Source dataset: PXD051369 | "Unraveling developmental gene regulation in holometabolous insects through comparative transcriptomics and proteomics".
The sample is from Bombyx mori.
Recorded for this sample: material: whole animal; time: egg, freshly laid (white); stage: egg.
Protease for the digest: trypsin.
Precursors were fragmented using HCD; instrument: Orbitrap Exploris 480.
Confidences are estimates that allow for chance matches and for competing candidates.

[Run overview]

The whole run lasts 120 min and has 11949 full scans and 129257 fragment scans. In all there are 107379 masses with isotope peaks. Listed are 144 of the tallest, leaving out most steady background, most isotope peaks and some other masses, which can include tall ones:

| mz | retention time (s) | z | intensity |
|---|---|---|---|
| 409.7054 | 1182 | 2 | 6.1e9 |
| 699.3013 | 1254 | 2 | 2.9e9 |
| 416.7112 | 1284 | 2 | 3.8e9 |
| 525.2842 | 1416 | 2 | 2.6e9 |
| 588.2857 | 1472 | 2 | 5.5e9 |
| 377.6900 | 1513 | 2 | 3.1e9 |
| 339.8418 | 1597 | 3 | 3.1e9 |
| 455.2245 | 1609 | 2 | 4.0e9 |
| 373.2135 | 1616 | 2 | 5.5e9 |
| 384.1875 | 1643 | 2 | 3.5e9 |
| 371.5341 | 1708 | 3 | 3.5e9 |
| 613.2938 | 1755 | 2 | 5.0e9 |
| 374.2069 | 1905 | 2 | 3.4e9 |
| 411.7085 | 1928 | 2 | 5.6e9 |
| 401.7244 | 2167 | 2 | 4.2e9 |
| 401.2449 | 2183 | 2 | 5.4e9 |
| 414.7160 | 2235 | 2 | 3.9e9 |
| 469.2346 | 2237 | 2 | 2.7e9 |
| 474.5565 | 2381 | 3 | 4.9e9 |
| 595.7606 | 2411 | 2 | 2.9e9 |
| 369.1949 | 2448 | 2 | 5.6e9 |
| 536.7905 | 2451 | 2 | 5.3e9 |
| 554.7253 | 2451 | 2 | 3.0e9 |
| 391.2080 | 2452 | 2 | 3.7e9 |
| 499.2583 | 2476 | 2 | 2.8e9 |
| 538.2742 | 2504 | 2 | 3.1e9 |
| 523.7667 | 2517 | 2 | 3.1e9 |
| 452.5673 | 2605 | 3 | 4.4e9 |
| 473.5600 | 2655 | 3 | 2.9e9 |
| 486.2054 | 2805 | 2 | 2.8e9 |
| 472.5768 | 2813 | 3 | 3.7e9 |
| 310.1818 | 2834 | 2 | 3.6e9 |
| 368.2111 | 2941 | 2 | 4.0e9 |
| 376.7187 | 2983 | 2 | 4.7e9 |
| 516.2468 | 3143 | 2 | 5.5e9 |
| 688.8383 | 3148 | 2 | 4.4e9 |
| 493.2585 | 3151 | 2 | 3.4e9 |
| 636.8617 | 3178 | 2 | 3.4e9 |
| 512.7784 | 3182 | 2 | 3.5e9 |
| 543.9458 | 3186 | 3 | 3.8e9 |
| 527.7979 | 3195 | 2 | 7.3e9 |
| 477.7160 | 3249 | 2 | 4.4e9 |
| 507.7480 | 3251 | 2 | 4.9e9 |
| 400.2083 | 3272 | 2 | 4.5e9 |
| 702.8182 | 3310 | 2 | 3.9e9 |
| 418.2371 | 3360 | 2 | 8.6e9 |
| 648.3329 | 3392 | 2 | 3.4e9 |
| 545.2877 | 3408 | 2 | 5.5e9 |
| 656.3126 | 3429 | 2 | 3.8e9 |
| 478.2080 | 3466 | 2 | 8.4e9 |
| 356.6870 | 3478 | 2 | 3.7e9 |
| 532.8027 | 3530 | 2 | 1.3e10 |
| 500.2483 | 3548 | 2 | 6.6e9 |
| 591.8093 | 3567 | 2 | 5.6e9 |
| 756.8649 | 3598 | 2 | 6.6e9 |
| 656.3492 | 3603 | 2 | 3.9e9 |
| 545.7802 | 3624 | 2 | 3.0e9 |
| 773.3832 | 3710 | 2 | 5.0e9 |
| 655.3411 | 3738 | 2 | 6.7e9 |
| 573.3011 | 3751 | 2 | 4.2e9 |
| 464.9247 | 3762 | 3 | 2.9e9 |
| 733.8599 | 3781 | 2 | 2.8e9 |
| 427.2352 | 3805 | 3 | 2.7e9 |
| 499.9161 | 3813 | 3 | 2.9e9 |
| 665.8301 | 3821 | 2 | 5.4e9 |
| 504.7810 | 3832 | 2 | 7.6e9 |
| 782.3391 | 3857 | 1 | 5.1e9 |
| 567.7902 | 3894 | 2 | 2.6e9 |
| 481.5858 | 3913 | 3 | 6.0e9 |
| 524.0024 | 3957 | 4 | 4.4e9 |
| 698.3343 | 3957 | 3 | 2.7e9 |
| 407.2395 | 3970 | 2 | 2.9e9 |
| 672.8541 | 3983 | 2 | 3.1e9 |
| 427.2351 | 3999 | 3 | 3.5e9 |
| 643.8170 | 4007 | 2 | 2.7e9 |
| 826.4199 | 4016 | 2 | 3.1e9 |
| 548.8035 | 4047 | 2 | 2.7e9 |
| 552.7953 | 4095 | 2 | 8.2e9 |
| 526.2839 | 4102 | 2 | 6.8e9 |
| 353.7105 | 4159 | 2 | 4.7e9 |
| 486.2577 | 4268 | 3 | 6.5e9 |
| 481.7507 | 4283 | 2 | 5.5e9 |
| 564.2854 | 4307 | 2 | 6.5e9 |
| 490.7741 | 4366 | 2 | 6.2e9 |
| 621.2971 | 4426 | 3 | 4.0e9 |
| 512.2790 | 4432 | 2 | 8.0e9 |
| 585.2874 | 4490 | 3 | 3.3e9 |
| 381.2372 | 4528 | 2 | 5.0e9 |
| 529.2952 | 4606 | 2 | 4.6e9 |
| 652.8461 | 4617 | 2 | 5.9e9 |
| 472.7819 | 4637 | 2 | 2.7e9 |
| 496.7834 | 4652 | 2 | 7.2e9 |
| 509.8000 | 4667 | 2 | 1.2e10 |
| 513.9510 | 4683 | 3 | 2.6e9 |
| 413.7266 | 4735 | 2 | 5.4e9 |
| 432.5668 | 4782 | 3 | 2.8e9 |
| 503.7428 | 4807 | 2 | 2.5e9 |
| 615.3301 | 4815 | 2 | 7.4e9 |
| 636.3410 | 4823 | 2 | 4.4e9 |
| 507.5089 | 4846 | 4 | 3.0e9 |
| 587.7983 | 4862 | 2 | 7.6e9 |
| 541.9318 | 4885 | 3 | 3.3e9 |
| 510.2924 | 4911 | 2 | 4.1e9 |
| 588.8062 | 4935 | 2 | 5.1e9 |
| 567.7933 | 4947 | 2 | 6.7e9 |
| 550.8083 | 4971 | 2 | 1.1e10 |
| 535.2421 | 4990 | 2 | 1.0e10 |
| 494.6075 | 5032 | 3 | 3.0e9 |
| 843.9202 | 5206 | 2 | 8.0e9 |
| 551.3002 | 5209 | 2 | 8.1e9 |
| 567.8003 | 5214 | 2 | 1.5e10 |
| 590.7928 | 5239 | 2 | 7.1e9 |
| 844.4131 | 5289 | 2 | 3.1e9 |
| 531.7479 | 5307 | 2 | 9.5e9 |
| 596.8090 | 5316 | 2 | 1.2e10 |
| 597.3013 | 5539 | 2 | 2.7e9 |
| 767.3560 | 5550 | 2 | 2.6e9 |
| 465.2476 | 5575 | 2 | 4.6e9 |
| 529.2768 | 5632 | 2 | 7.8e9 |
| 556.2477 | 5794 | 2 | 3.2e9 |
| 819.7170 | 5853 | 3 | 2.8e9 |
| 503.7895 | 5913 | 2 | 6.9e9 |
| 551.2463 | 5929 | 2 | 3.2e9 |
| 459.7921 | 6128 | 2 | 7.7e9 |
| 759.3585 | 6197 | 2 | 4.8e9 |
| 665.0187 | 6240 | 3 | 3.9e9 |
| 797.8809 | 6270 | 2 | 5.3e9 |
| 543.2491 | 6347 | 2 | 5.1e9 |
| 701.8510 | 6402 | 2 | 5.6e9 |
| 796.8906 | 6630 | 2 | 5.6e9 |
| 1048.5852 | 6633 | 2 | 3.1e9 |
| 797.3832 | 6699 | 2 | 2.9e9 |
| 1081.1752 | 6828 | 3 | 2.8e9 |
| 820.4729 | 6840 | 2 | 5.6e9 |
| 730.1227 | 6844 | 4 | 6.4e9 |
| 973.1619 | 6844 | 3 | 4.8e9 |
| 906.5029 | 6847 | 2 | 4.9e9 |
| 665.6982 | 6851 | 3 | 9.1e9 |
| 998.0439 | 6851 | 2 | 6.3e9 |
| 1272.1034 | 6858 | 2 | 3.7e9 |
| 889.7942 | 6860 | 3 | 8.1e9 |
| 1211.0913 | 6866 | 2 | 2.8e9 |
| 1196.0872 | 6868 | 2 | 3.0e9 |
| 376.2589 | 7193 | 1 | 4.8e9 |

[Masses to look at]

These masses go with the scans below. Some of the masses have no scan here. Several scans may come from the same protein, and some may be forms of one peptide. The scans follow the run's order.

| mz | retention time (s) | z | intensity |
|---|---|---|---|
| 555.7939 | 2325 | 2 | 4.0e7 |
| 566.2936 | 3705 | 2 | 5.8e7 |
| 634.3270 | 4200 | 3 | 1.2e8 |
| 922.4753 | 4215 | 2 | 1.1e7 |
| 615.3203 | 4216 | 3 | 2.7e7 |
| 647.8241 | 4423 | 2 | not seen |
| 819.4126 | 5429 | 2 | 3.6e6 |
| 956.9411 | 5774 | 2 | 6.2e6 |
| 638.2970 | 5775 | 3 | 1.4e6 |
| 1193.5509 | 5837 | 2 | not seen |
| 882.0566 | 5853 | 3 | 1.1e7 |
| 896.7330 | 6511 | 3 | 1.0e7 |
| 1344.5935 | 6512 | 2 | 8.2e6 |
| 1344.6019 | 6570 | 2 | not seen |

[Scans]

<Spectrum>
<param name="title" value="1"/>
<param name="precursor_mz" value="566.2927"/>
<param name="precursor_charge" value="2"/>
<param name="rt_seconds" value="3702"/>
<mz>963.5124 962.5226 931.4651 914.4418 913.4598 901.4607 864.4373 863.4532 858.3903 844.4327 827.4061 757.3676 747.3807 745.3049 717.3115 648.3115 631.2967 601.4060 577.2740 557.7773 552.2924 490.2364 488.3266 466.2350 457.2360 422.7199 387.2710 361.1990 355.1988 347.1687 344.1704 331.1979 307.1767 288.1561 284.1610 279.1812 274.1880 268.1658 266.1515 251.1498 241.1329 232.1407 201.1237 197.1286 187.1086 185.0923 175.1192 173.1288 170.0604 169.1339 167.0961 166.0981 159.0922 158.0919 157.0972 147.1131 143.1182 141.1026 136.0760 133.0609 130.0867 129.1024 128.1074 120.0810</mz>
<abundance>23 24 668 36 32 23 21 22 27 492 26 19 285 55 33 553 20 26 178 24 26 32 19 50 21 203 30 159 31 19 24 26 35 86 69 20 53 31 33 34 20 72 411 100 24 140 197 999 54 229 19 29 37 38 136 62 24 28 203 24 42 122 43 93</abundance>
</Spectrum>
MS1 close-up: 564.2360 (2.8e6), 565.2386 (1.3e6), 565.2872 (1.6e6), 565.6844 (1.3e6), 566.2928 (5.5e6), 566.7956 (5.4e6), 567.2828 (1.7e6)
Possible identities:
  TVSPVASEWR [99%]
Fragment matches:
mz,ion
157.0972,internal-SP-CO
158.0919,y_1-NH3
159.0922,immonium W
169.1339,internal-PV-CO
173.1288,a_2
175.1192,y_1
185.0923,internal-SP
187.1086,internal-VS
197.1286,internal-PV
201.1237,b_2
266.1515,internal-VSP-H2O
268.1658,internal-PVA
284.1610,internal-VSP
288.1561,b_3
344.1704,y_2-NH3
355.1988,internal-SPVA
361.1990,y_2
422.7199,y_7²⁺
466.2350,y_8²⁺
557.7773,p-NH3²⁺
577.2740,y_4
648.3115,y_5
747.3807,y_6
827.4061,y_7-NH3
844.4327,y_7
913.4598,y_8-H2O
914.4418,y_8-NH3
931.4651,y_8

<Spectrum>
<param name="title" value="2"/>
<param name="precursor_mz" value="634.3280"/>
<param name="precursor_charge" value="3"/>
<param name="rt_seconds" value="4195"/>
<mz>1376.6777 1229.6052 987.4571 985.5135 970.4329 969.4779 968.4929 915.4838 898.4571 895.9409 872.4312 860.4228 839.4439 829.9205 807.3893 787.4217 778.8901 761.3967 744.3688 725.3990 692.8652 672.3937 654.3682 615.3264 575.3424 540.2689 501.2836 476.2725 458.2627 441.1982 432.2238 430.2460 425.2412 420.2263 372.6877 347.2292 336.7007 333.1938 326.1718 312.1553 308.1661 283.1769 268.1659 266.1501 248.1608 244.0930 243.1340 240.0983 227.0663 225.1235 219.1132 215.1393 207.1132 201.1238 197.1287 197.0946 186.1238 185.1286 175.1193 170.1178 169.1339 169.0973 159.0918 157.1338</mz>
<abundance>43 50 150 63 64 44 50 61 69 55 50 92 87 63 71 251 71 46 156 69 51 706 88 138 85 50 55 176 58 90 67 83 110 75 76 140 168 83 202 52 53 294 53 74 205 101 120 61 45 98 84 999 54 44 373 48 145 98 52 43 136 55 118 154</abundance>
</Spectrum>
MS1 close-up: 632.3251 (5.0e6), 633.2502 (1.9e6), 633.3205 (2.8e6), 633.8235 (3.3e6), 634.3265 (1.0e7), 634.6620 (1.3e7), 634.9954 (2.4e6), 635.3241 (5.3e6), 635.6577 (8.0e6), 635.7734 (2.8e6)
Possible identities:
  ELPK[Carbamidomethyl]FANEQDPVEVTK [70%]
Fragment matches:
mz,ion
169.1339,internal-PV-CO
197.1287,internal-PV
201.1238,internal-VT
215.1393,a_2
219.1132,internal-FA
225.1235,b_2-H2O
243.1340,b_2
244.0930,internal-NE
248.1608,y_2
283.1769,internal-PK[Carbamidomethyl]
312.1553,internal-DPV
326.1718,internal-PVE
333.1938,internal-K[Carbamidomethyl]F
336.7007,y_6²⁺
347.2292,y_3
420.2263,b_7-H2O²⁺
425.2412,internal-PVEV
430.2460,internal-PK[Carbamidomethyl]F
441.1982,internal-DPVE
458.2627,y_4-H2O
476.2725,y_4
501.2836,internal-PK[Carbamidomethyl]FA
575.3424,y_5
615.3264,internal-PK[Carbamidomethyl]FAN
654.3682,b_5-H2O
672.3937,y_6
725.3990,b_6-H2O
744.3688,internal-PK[Carbamidomethyl]FANE
787.4217,y_7
829.9205,y_14²⁺
839.4439,b_7-H2O
898.4571,y_8-NH3
915.4838,y_8
968.4929,b_8-H2O
969.4779,b_8-NH3
1229.6052,y_11
1376.6777,y_12

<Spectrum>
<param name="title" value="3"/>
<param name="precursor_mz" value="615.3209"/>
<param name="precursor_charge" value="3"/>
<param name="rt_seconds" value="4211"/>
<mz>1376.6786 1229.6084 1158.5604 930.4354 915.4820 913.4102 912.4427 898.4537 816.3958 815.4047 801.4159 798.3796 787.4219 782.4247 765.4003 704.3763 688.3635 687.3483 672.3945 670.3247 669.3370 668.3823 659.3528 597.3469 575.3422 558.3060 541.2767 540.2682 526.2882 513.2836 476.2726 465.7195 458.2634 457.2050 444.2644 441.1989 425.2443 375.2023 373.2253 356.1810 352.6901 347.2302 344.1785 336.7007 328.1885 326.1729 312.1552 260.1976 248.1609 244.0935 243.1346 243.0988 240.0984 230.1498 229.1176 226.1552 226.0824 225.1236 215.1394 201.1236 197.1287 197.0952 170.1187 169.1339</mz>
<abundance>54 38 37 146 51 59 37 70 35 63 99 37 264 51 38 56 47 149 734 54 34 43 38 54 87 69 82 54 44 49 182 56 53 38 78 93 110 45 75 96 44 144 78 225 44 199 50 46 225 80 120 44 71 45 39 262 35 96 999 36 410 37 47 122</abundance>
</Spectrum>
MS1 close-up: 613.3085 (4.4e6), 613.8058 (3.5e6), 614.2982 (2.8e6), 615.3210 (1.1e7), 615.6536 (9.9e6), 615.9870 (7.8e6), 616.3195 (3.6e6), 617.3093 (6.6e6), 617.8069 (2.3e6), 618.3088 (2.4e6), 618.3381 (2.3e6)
Possible identities:
  ELPKFANEQDPVEVTK [99%]
Fragment matches:
mz,ion
169.1339,internal-PV-CO
197.1287,internal-PV
201.1236,internal-VT
215.1394,a_2
225.1236,b_2-H2O
226.0824,internal-NE-H2O
226.1552,internal-PK
229.1176,internal-VE
230.1498,y_2-H2O
243.1346,b_2
244.0935,internal-NE
248.1609,y_2
312.1552,internal-DPV
326.1729,internal-PVE
328.1885,y_6-NH3²⁺
336.7007,y_6²⁺
347.2302,y_3
373.2253,internal-PKF
441.1989,internal-DPVE
444.2644,internal-PKFA
458.2634,y_4-H2O
476.2726,y_4
526.2882,internal-PVEVT
558.3060,internal-PKFAN
575.3422,y_5
597.3469,b_5-H2O
668.3823,b_6-H2O
672.3945,y_6
687.3483,internal-PKFANE
782.4247,b_7-H2O
787.4219,y_7
801.4159,y_14²⁺
898.4537,y_8-NH3
912.4427,b_8-NH3
915.4820,y_8
1158.5604,y_10
1229.6084,y_11
1376.6786,y_12

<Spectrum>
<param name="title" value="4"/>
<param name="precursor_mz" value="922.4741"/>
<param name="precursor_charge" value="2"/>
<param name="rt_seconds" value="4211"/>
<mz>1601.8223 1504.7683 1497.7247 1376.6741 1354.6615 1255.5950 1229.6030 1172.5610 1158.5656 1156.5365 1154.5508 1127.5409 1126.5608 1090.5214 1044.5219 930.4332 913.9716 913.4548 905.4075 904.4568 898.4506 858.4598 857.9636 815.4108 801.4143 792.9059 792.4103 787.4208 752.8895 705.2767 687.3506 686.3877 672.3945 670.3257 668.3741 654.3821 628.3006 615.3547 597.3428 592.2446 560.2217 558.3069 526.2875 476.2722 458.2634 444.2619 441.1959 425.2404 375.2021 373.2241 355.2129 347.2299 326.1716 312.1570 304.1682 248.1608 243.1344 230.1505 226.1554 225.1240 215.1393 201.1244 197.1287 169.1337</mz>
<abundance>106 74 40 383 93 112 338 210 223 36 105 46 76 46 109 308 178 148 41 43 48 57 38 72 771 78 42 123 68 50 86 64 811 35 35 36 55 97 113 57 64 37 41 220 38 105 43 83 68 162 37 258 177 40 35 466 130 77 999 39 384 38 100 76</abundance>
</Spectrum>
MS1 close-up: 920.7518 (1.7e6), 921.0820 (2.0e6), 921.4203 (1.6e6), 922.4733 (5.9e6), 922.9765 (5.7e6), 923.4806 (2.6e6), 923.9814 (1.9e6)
The same neutral mass as scan 3, in a different charge state and at about the same time. Shared peaks include scan 3's y_3, y_4, y_6, y_7, y_10, y_11, y_12 and y_14²⁺.
Possible identities:
  ELPKFANEQDPVEVTK [99%]
Fragment matches:
mz,ion
169.1337,internal-PV-CO
197.1287,internal-PV
201.1244,internal-VT
215.1393,a_2
225.1240,b_2-H2O
226.1554,internal-PK
230.1505,y_2-H2O
243.1344,b_2
248.1608,y_2
312.1570,internal-DPV
326.1716,internal-PVE
347.2299,y_3
373.2241,internal-PKF
425.2404,internal-PVEV
441.1959,internal-DPVE
444.2619,internal-PKFA
458.2634,y_4-H2O
476.2722,y_4
526.2875,internal-PVEVT
558.3069,internal-PKFAN
597.3428,b_5-H2O
615.3547,b_5
654.3821,y_6-H2O
668.3741,b_6-H2O
672.3945,y_6
686.3877,b_6
687.3506,internal-PKFANE
752.8895,y_13²⁺
787.4208,y_7
792.4103,y_14-H2O²⁺
792.9059,y_14-NH3²⁺
801.4143,y_14²⁺
857.9636,y_15²⁺
858.4598,y_15²⁺ iso1
898.4506,y_8-NH3
913.9716,p-NH3²⁺
1044.5219,y_9
1154.5508,b_10-H2O
1158.5656,y_10
1172.5610,b_10
1229.6030,y_11
1376.6741,y_12
1497.7247,b_13
1504.7683,y_13
1601.8223,y_14

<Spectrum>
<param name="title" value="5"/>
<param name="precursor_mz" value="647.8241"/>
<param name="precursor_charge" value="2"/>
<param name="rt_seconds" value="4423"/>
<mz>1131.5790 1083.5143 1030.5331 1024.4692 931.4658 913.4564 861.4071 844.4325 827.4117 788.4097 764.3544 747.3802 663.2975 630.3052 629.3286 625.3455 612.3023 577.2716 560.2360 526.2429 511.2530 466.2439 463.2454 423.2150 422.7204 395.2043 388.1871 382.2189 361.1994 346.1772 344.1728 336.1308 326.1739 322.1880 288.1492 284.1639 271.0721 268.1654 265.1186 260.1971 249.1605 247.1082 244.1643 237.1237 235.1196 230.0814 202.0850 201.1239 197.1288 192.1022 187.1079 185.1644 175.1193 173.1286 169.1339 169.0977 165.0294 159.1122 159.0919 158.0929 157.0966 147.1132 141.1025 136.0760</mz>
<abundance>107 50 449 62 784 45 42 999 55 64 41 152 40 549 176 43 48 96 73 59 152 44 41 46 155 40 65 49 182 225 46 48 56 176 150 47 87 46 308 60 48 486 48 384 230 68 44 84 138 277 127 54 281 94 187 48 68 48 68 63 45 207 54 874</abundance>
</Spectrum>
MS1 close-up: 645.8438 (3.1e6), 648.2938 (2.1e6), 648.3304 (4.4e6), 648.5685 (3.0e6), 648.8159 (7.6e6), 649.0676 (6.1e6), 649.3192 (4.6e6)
Compared with scan 1, this peptide measures about 163.06 Da heavier. Shared peaks include that scan's y_1, y_2, y_4, y_6, y_7, y_7²⁺ and y_8.
Possible identities:
  YTVSPVASEWR [99%]
Fragment matches:
mz,ion
136.0760,immonium Y
158.0929,y_1-NH3
159.0919,immonium W
159.1122,internal-VS-CO
169.0977,internal-VS-H2O
169.1339,internal-PV-CO
173.1286,internal-TV-CO
175.1193,y_1
187.1079,internal-VS
197.1288,internal-PV
201.1239,internal-TV
237.1237,a_2
247.1082,b_2-H2O
265.1186,b_2
268.1654,internal-PVA
344.1728,y_2-NH3
346.1772,b_3-H2O
361.1994,y_2
422.7204,y_7²⁺
577.2716,y_4
629.3286,b_6-H2O
630.3052,y_5-H2O
747.3802,y_6
827.4117,y_7-NH3
844.4325,y_7
913.4564,y_8-H2O
931.4658,y_8
1030.5331,y_9
1131.5790,y_10

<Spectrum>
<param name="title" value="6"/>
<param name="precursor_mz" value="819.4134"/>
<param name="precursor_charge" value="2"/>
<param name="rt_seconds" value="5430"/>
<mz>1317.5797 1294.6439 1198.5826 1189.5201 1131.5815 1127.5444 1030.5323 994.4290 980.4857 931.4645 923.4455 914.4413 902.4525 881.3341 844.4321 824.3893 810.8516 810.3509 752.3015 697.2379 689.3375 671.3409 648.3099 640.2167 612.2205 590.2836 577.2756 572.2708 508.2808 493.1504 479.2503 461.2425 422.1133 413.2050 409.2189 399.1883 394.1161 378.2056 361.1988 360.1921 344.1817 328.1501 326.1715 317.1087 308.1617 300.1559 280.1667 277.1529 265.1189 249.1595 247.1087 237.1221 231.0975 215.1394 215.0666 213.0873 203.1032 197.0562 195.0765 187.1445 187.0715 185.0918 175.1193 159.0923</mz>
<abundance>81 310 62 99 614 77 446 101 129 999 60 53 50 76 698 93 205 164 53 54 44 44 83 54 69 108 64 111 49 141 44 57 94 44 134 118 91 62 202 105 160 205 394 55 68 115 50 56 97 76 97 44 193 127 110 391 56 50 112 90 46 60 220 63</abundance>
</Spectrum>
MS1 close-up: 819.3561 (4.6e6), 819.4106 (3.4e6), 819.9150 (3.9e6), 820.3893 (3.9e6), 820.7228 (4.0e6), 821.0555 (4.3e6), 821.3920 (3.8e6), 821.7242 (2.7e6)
Relative to scan 5, this peptide measures about 343.18 Da heavier. Recurring here: scan 5's y_1, y_2, y_4, y_7, y_8, y_9 and y_10.
Possible identities:
  ETLYTVSPVASEWR [99%]
Fragment matches:
mz,ion
159.0923,immonium W
175.1193,y_1
185.0918,internal-SP
187.1445,internal-TL-CO
203.1032,a_2
213.0873,b_2-H2O
215.1394,internal-TL
231.0975,b_2
237.1221,internal-YT-CO
247.1087,internal-YT-H2O
249.1595,internal-LY-CO
265.1189,internal-YT
277.1529,internal-LY
326.1715,b_3-H2O
344.1817,b_3
360.1921,internal-TLY-H2O
361.1988,y_2
378.2056,internal-TLY
479.2503,internal-TLYT
577.2756,y_4
590.2836,b_5-H2O
648.3099,y_5
844.4321,y_7
914.4413,y_8-NH3
931.4645,y_8
1030.5323,y_9
1131.5815,y_10
1294.6439,y_11

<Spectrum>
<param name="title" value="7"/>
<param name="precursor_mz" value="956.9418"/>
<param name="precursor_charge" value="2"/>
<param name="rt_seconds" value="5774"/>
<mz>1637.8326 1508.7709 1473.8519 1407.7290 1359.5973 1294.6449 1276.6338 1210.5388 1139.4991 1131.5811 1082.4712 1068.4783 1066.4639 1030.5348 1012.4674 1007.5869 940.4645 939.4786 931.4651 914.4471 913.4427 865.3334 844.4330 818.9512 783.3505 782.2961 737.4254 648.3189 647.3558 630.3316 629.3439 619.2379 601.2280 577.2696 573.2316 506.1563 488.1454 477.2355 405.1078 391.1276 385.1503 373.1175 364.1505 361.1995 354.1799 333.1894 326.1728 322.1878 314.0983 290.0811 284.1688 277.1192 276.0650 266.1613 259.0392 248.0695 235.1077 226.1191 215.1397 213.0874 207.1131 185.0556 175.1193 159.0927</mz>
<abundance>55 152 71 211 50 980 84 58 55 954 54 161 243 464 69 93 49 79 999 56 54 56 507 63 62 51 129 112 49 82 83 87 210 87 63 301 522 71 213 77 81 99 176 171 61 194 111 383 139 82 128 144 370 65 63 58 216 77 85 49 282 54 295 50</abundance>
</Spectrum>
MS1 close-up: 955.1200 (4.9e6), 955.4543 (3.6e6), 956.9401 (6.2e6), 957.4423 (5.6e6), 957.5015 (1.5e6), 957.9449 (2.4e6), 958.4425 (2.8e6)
Against scan 6, the neutral mass is about 275.06 Da heavier. The peaks in common include scan 6's y_1, y_2, y_4, y_7, y_8, y_9, y_10 and y_11. Shifted by that mass: scan 6's b_2 to 506.1563 (b_4 here), b_3 to 619.2379 (b_5 here).
Possible identities:
  DC[Carbamidomethyl]ETLYTVSPVASEWR [99%]
Fragment matches:
mz,ion
159.0927,immonium W
175.1193,y_1
215.1397,internal-TL
248.0695,a_2
276.0650,b_2
290.0811,internal-C[Carbamidomethyl]E
361.1995,y_2
373.1175,internal-C[Carbamidomethyl]ET-H2O
391.1276,internal-C[Carbamidomethyl]ET
405.1078,b_3
488.1454,b_4-H2O
506.1563,b_4
577.2696,y_4
601.2280,b_5-H2O
619.2379,b_5
844.4330,y_7
865.3334,b_7-H2O
931.4651,y_8
1030.5348,y_9
1131.5811,y_10
1276.6338,y_11-H2O
1294.6449,y_11
1407.7290,y_12
1508.7709,y_13
1637.8326,y_14

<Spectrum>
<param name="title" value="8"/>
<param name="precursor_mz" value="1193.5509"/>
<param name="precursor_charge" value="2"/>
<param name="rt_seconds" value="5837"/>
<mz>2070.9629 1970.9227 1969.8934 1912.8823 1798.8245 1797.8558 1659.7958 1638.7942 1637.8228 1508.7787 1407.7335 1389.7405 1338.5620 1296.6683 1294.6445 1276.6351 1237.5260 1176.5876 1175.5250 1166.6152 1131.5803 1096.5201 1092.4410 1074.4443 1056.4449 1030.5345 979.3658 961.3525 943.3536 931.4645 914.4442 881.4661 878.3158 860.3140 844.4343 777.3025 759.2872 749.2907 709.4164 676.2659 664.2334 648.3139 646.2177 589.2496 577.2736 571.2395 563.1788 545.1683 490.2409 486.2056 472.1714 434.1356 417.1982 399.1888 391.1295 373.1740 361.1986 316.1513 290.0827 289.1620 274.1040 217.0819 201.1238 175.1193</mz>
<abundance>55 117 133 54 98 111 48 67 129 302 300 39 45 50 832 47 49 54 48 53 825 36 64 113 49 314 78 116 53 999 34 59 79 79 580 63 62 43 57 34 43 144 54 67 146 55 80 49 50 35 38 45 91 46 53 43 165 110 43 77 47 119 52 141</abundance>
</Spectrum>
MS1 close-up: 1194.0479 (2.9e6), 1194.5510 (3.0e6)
Compared with scan 7, the neutral mass is about 473.22 Da heavier. Recurring here: scan 7's y_7, y_8, y_9, y_10, y_11, y_12, y_13 and y_14. Moved by the same mass: scan 7's b_3 to 878.3158 (b_8 here), b_4 to 979.3658 (b_9 here), b_5 to 1092.4410 (b_10 here).
Possible identities:
  TDVTGDC[Carbamidomethyl]ETLYTVSPVASEWR [99%]
Fragment matches:
mz,ion
175.1193,y_1
201.1238,internal-VT
217.0819,b_2
274.1040,internal-TGD
290.0827,internal-C[Carbamidomethyl]E
316.1513,b_3
361.1986,y_2
373.1740,internal-DVTG
391.1295,internal-C[Carbamidomethyl]ET
399.1888,b_4-H2O
417.1982,b_4
434.1356,internal-TGDC[Carbamidomethyl]
490.2409,y_3
571.2395,b_6-H2O
577.2736,y_4
589.2496,b_6
648.3139,y_5
844.4343,y_7
860.3140,b_8-H2O
878.3158,b_8
914.4442,y_8-NH3
931.4645,y_8
961.3525,b_9-H2O
979.3658,b_9
1030.5345,y_9
1074.4443,b_10-H2O
1092.4410,b_10
1131.5803,y_10
1276.6351,y_11-H2O
1294.6445,y_11
1338.5620,b_12-H2O
1407.7335,y_12
1508.7787,y_13
1637.8228,y_14
1797.8558,y_15
1912.8823,y_16
1969.8934,y_17
2070.9629,y_18

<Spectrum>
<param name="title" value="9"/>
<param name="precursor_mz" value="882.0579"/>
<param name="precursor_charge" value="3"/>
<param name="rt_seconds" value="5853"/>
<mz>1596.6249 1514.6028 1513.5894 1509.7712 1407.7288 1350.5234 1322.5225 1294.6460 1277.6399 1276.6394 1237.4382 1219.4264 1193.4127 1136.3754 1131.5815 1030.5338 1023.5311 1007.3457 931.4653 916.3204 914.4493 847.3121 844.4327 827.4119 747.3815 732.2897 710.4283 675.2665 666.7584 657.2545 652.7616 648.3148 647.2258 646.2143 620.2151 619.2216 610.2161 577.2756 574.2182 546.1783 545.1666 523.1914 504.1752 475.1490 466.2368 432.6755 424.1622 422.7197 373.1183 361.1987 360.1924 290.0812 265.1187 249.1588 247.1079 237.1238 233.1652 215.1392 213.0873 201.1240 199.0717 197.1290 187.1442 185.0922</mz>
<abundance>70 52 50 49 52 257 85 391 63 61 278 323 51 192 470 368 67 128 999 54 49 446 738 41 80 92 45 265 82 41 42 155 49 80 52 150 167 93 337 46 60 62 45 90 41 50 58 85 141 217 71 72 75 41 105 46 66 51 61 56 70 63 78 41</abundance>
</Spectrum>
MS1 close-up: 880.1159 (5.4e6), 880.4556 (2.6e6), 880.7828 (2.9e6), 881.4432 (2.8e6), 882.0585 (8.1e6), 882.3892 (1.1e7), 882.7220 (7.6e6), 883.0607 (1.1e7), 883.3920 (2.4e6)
Possible identities:
  M[Oxidation]ETD[Dehydrated]VTGDC[Carbamidomethyl]ETLYTVSPVASEWR [35%]
  M[Oxidation]ET[Dehydrated]DVTGDC[Carbamidomethyl]ETLYTVSPVASEWR [25%]
  M[Oxidation]E[Dehydrated]TDVTGDC[Carbamidomethyl]ETLYTVSPVASEWR [15%]
  M[Oxidation]ETDVT[Dehydrated]GDC[Carbamidomethyl]ETLYTVSPVASEWR [10%]
Same sequence; the site is what is uncertain.
Fragment matches (first sequence):
mz,ion
185.0922,internal-SP
187.1442,internal-TL-CO
197.1290,internal-PV
199.0717,internal-TD[Dehydrated]
201.1240,internal-VT
213.0873,b_2-CH4SO
215.1392,internal-TL
237.1238,internal-YT-CO
247.1079,internal-YT-H2O
265.1187,internal-YT
290.0812,internal-C[Carbamidomethyl]E
361.1987,y_2
422.7197,y_7²⁺
466.2368,y_8²⁺
475.1490,b_4
574.2182,b_5
577.2756,y_4
648.3148,y_5
657.2545,b_6-H2O
675.2665,b_6
732.2897,b_7
747.3815,y_6
827.4119,y_7-NH3
844.4327,y_7
847.3121,b_8
931.4653,y_8
1007.3457,b_9
1030.5338,y_9
1131.5815,y_10
1219.4264,b_11-H2O
1237.4382,b_11
1276.6394,y_11-H2O
1277.6399,y_11-H2O iso1
1294.6460,y_11
1322.5225,a_12
1350.5234,b_12
1407.7288,y_12
1513.5894,b_13
1514.6028,b_13 iso1
1596.6249,b_14-H2O

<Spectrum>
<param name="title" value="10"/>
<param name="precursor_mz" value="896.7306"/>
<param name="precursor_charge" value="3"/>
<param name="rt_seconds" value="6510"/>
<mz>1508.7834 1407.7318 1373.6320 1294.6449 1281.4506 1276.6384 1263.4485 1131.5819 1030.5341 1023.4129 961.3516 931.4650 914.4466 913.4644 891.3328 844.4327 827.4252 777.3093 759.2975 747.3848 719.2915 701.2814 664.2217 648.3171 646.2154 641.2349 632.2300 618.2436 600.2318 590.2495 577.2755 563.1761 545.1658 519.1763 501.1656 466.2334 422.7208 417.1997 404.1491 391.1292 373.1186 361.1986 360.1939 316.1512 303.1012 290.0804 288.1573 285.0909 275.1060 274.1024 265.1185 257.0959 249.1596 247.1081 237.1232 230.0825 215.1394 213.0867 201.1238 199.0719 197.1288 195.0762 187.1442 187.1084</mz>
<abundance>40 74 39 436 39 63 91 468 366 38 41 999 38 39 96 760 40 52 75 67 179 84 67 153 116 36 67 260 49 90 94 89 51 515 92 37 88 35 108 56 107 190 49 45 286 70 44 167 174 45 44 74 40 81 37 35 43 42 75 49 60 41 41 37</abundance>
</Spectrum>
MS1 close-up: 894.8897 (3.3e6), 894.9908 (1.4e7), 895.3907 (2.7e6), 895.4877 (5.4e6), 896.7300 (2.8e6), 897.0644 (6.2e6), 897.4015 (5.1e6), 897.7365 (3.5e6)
Against scan 8, this peptide measures about 302.08 Da heavier. Recurring here: that scan's y_5, y_7, y_8, y_9, y_10, y_11, y_12 and y_13. Shifted by that mass: scan 8's b_2 to 519.1763 (b_4 here), b_3 to 618.2436 (b_5 here), b_4 to 719.2915 (b_6 here), b_6 to 891.3328 (b_8 here), b_9 to 1281.4506 (b_11 here).
Possible identities:
  [Acetyl]-METDVTGDC[Carbamidomethyl]ETLYTVSPVASEWR [80%]
Fragment matches:
mz,ion
187.1084,internal-VS
187.1442,internal-TL-CO
197.1288,internal-PV
201.1238,internal-VT
215.1394,internal-TL
237.1232,internal-YT-CO
247.1081,internal-YT-H2O
265.1185,internal-YT
274.1024,internal-TGD
275.1060,a_2
285.0909,b_2-H2O
288.1573,internal-TVS
290.0804,internal-C[Carbamidomethyl]E
303.1012,b_2
316.1512,internal-TDV
361.1986,y_2
373.1186,internal-C[Carbamidomethyl]ET-H2O
391.1292,internal-C[Carbamidomethyl]ET
404.1491,b_3
417.1997,internal-TDVT
422.7208,y_7²⁺
466.2334,y_8²⁺
501.1656,b_4-H2O
519.1763,b_4
577.2755,y_4
590.2495,a_5
600.2318,b_5-H2O
618.2436,b_5
648.3171,y_5
701.2814,b_6-H2O
719.2915,b_6
747.3848,y_6
844.4327,y_7
891.3328,b_8
913.4644,y_8-H2O
914.4466,y_8-NH3
931.4650,y_8
1030.5341,y_9
1131.5819,y_10
1263.4485,b_11-H2O
1276.6384,y_11-H2O
1281.4506,b_11
1294.6449,y_11
1407.7318,y_12
1508.7834,y_13

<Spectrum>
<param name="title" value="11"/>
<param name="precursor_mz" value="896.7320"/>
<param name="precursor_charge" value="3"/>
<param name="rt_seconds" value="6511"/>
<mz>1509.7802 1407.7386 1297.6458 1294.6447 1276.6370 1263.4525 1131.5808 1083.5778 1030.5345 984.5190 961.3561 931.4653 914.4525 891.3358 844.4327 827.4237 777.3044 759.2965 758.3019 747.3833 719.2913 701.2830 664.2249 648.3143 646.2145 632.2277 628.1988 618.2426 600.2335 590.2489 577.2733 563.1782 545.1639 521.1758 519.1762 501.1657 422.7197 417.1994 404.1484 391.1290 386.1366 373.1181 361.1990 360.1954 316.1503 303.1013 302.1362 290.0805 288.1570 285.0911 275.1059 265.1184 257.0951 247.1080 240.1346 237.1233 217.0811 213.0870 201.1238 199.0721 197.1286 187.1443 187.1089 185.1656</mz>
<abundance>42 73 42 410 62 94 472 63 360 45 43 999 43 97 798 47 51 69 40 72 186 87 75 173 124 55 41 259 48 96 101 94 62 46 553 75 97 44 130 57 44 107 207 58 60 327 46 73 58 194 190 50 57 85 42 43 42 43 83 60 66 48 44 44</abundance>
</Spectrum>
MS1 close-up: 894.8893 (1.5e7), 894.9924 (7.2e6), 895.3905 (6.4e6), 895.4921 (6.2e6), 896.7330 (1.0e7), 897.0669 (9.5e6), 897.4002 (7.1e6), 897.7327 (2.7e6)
Relative to scan 8, this peptide measures about 302.09 Da heavier. Shared peaks include scan 8's y_4, y_5, y_7, y_8, y_9, y_10, y_11 and y_12. Shifted by that mass: scan 8's b_2 to 519.1762 (b_4 here), b_3 to 618.2426 (b_5 here), b_4 to 719.2913 (b_6 here), b_6 to 891.3358 (b_8 here).
Possible identities:
  [Acetyl]-METDVTGDC[Carbamidomethyl]ETLYTVSPVASEWR [85%]
Fragment matches:
mz,ion
187.1089,internal-VS
197.1286,internal-PV
199.0721,internal-TD-H2O
201.1238,internal-VT
217.0811,internal-TD
237.1233,internal-YT-CO
247.1080,internal-YT-H2O
265.1184,internal-YT
275.1059,a_2
285.0911,b_2-H2O
288.1570,internal-TVS
290.0805,internal-C[Carbamidomethyl]E
303.1013,b_2
316.1503,internal-TDV
361.1990,y_2
373.1181,internal-C[Carbamidomethyl]ET-H2O
386.1366,b_3-H2O
391.1290,internal-C[Carbamidomethyl]ET
404.1484,b_3
417.1994,internal-TDVT
422.7197,y_7²⁺
501.1657,b_4-H2O
519.1762,b_4
577.2733,y_4
590.2489,a_5
600.2335,b_5-H2O
618.2426,b_5
648.3143,y_5
701.2830,b_6-H2O
719.2913,b_6
747.3833,y_6
758.3019,b_7-H2O
844.4327,y_7
891.3358,b_8
931.4653,y_8
1030.5345,y_9
1131.5808,y_10
1263.4525,b_11-H2O
1276.6370,y_11-H2O
1294.6447,y_11
1407.7386,y_12

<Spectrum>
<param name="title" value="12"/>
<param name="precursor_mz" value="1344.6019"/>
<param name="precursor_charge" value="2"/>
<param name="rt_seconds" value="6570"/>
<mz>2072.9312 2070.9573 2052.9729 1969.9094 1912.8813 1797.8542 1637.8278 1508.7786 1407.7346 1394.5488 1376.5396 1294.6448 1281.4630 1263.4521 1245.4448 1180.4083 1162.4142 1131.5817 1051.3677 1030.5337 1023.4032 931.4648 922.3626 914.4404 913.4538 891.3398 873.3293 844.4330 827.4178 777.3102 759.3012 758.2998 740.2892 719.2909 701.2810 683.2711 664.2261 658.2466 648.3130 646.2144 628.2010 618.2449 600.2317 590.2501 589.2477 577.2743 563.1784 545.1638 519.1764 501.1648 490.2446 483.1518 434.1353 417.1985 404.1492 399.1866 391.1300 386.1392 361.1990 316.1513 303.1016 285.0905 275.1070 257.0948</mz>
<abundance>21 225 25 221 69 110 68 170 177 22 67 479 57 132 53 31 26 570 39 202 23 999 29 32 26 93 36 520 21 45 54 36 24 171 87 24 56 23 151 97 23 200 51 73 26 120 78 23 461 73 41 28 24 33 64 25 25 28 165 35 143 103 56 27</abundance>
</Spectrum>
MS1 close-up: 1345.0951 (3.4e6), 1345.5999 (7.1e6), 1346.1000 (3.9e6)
Same neutral mass as scan 11, in a different charge state. A modification may sit on another residue here, which would move the fragments between the two sites. Recurring here: scan 11's y_4, y_5, y_7, y_8, y_9, y_10, y_11 and y_12.
Possible identities:
  [Delta:H(2)C(2)]-M[Oxidation]ETDVTGDC[Carbamidomethyl]ETLYTVSPVASEWR [55%]
Fragment matches:
mz,ion
275.1070,a_2
285.0905,b_2-H2O
303.1016,b_2
316.1513,internal-TDV
361.1990,y_2
386.1392,b_3-H2O
391.1300,internal-C[Carbamidomethyl]ET
404.1492,b_3
417.1985,internal-TDVT
434.1353,internal-TGDC[Carbamidomethyl]
490.2446,y_3
501.1648,b_4-H2O
519.1764,b_4
577.2743,y_4
590.2501,a_5
600.2317,b_5-H2O
618.2449,b_5
648.3130,y_5
701.2810,b_6-H2O
719.2909,b_6
758.2998,b_7-H2O
844.4330,y_7
873.3293,b_8-H2O
891.3398,b_8
913.4538,y_8-H2O
914.4404,y_8-NH3
931.4648,y_8
1030.5337,y_9
1051.3677,b_9
1131.5817,y_10
1162.4142,b_10-H2O
1180.4083,b_10
1263.4521,b_11-H2O
1281.4630,b_11
1294.6448,y_11
1376.5396,b_12-H2O
1394.5488,b_12
1407.7346,y_12
1508.7786,y_13
1637.8278,y_14
1797.8542,y_15
1912.8813,y_16
1969.9094,y_17
2070.9573,y_18

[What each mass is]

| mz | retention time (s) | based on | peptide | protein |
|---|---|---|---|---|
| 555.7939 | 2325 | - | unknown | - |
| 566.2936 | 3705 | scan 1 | TVSPVASEWR | VG |
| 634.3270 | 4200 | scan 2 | ELPK[Carbamidomethyl]FANEQDPVEVTK (uncertain) | VG, if the peptide is right |
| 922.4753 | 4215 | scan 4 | ELPKFANEQDPVEVTK | VG |
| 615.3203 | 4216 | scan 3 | ELPKFANEQDPVEVTK | VG |
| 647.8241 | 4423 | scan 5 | YTVSPVASEWR | VG |
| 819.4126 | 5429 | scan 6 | ETLYTVSPVASEWR | VG |
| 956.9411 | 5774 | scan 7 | DC[Carbamidomethyl]ETLYTVSPVASEWR | VG |
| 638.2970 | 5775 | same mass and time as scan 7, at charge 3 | DC[Carbamidomethyl]ETLYTVSPVASEWR | VG |
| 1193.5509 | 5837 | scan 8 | TDVTGDC[Carbamidomethyl]ETLYTVSPVASEWR | VG |
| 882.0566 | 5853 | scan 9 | M[Oxidation]ETD[Dehydrated]VTGDC[Carbamidomethyl]ETLYTVSPVASEWR (site uncertain) | VG |
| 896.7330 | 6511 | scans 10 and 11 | [Acetyl]-METDVTGDC[Carbamidomethyl]ETLYTVSPVASEWR | VG |
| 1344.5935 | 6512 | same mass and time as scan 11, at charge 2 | [Acetyl]-METDVTGDC[Carbamidomethyl]ETLYTVSPVASEWR | VG |
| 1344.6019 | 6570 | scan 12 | [Delta:H(2)C(2)]-M[Oxidation]ETDVTGDC[Carbamidomethyl]ETLYTVSPVASEWR (uncertain) | VG, if the peptide is right |

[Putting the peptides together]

- Scans 1, 3, 4, 5, 6, 7, 8, 9 and 11: 7 peptides of Vitellogenin (VG, Q27309). These scans cover residues 176-198 and 200-215 of its 1782 residues. Scans 2, 10 and 12 may belong here too.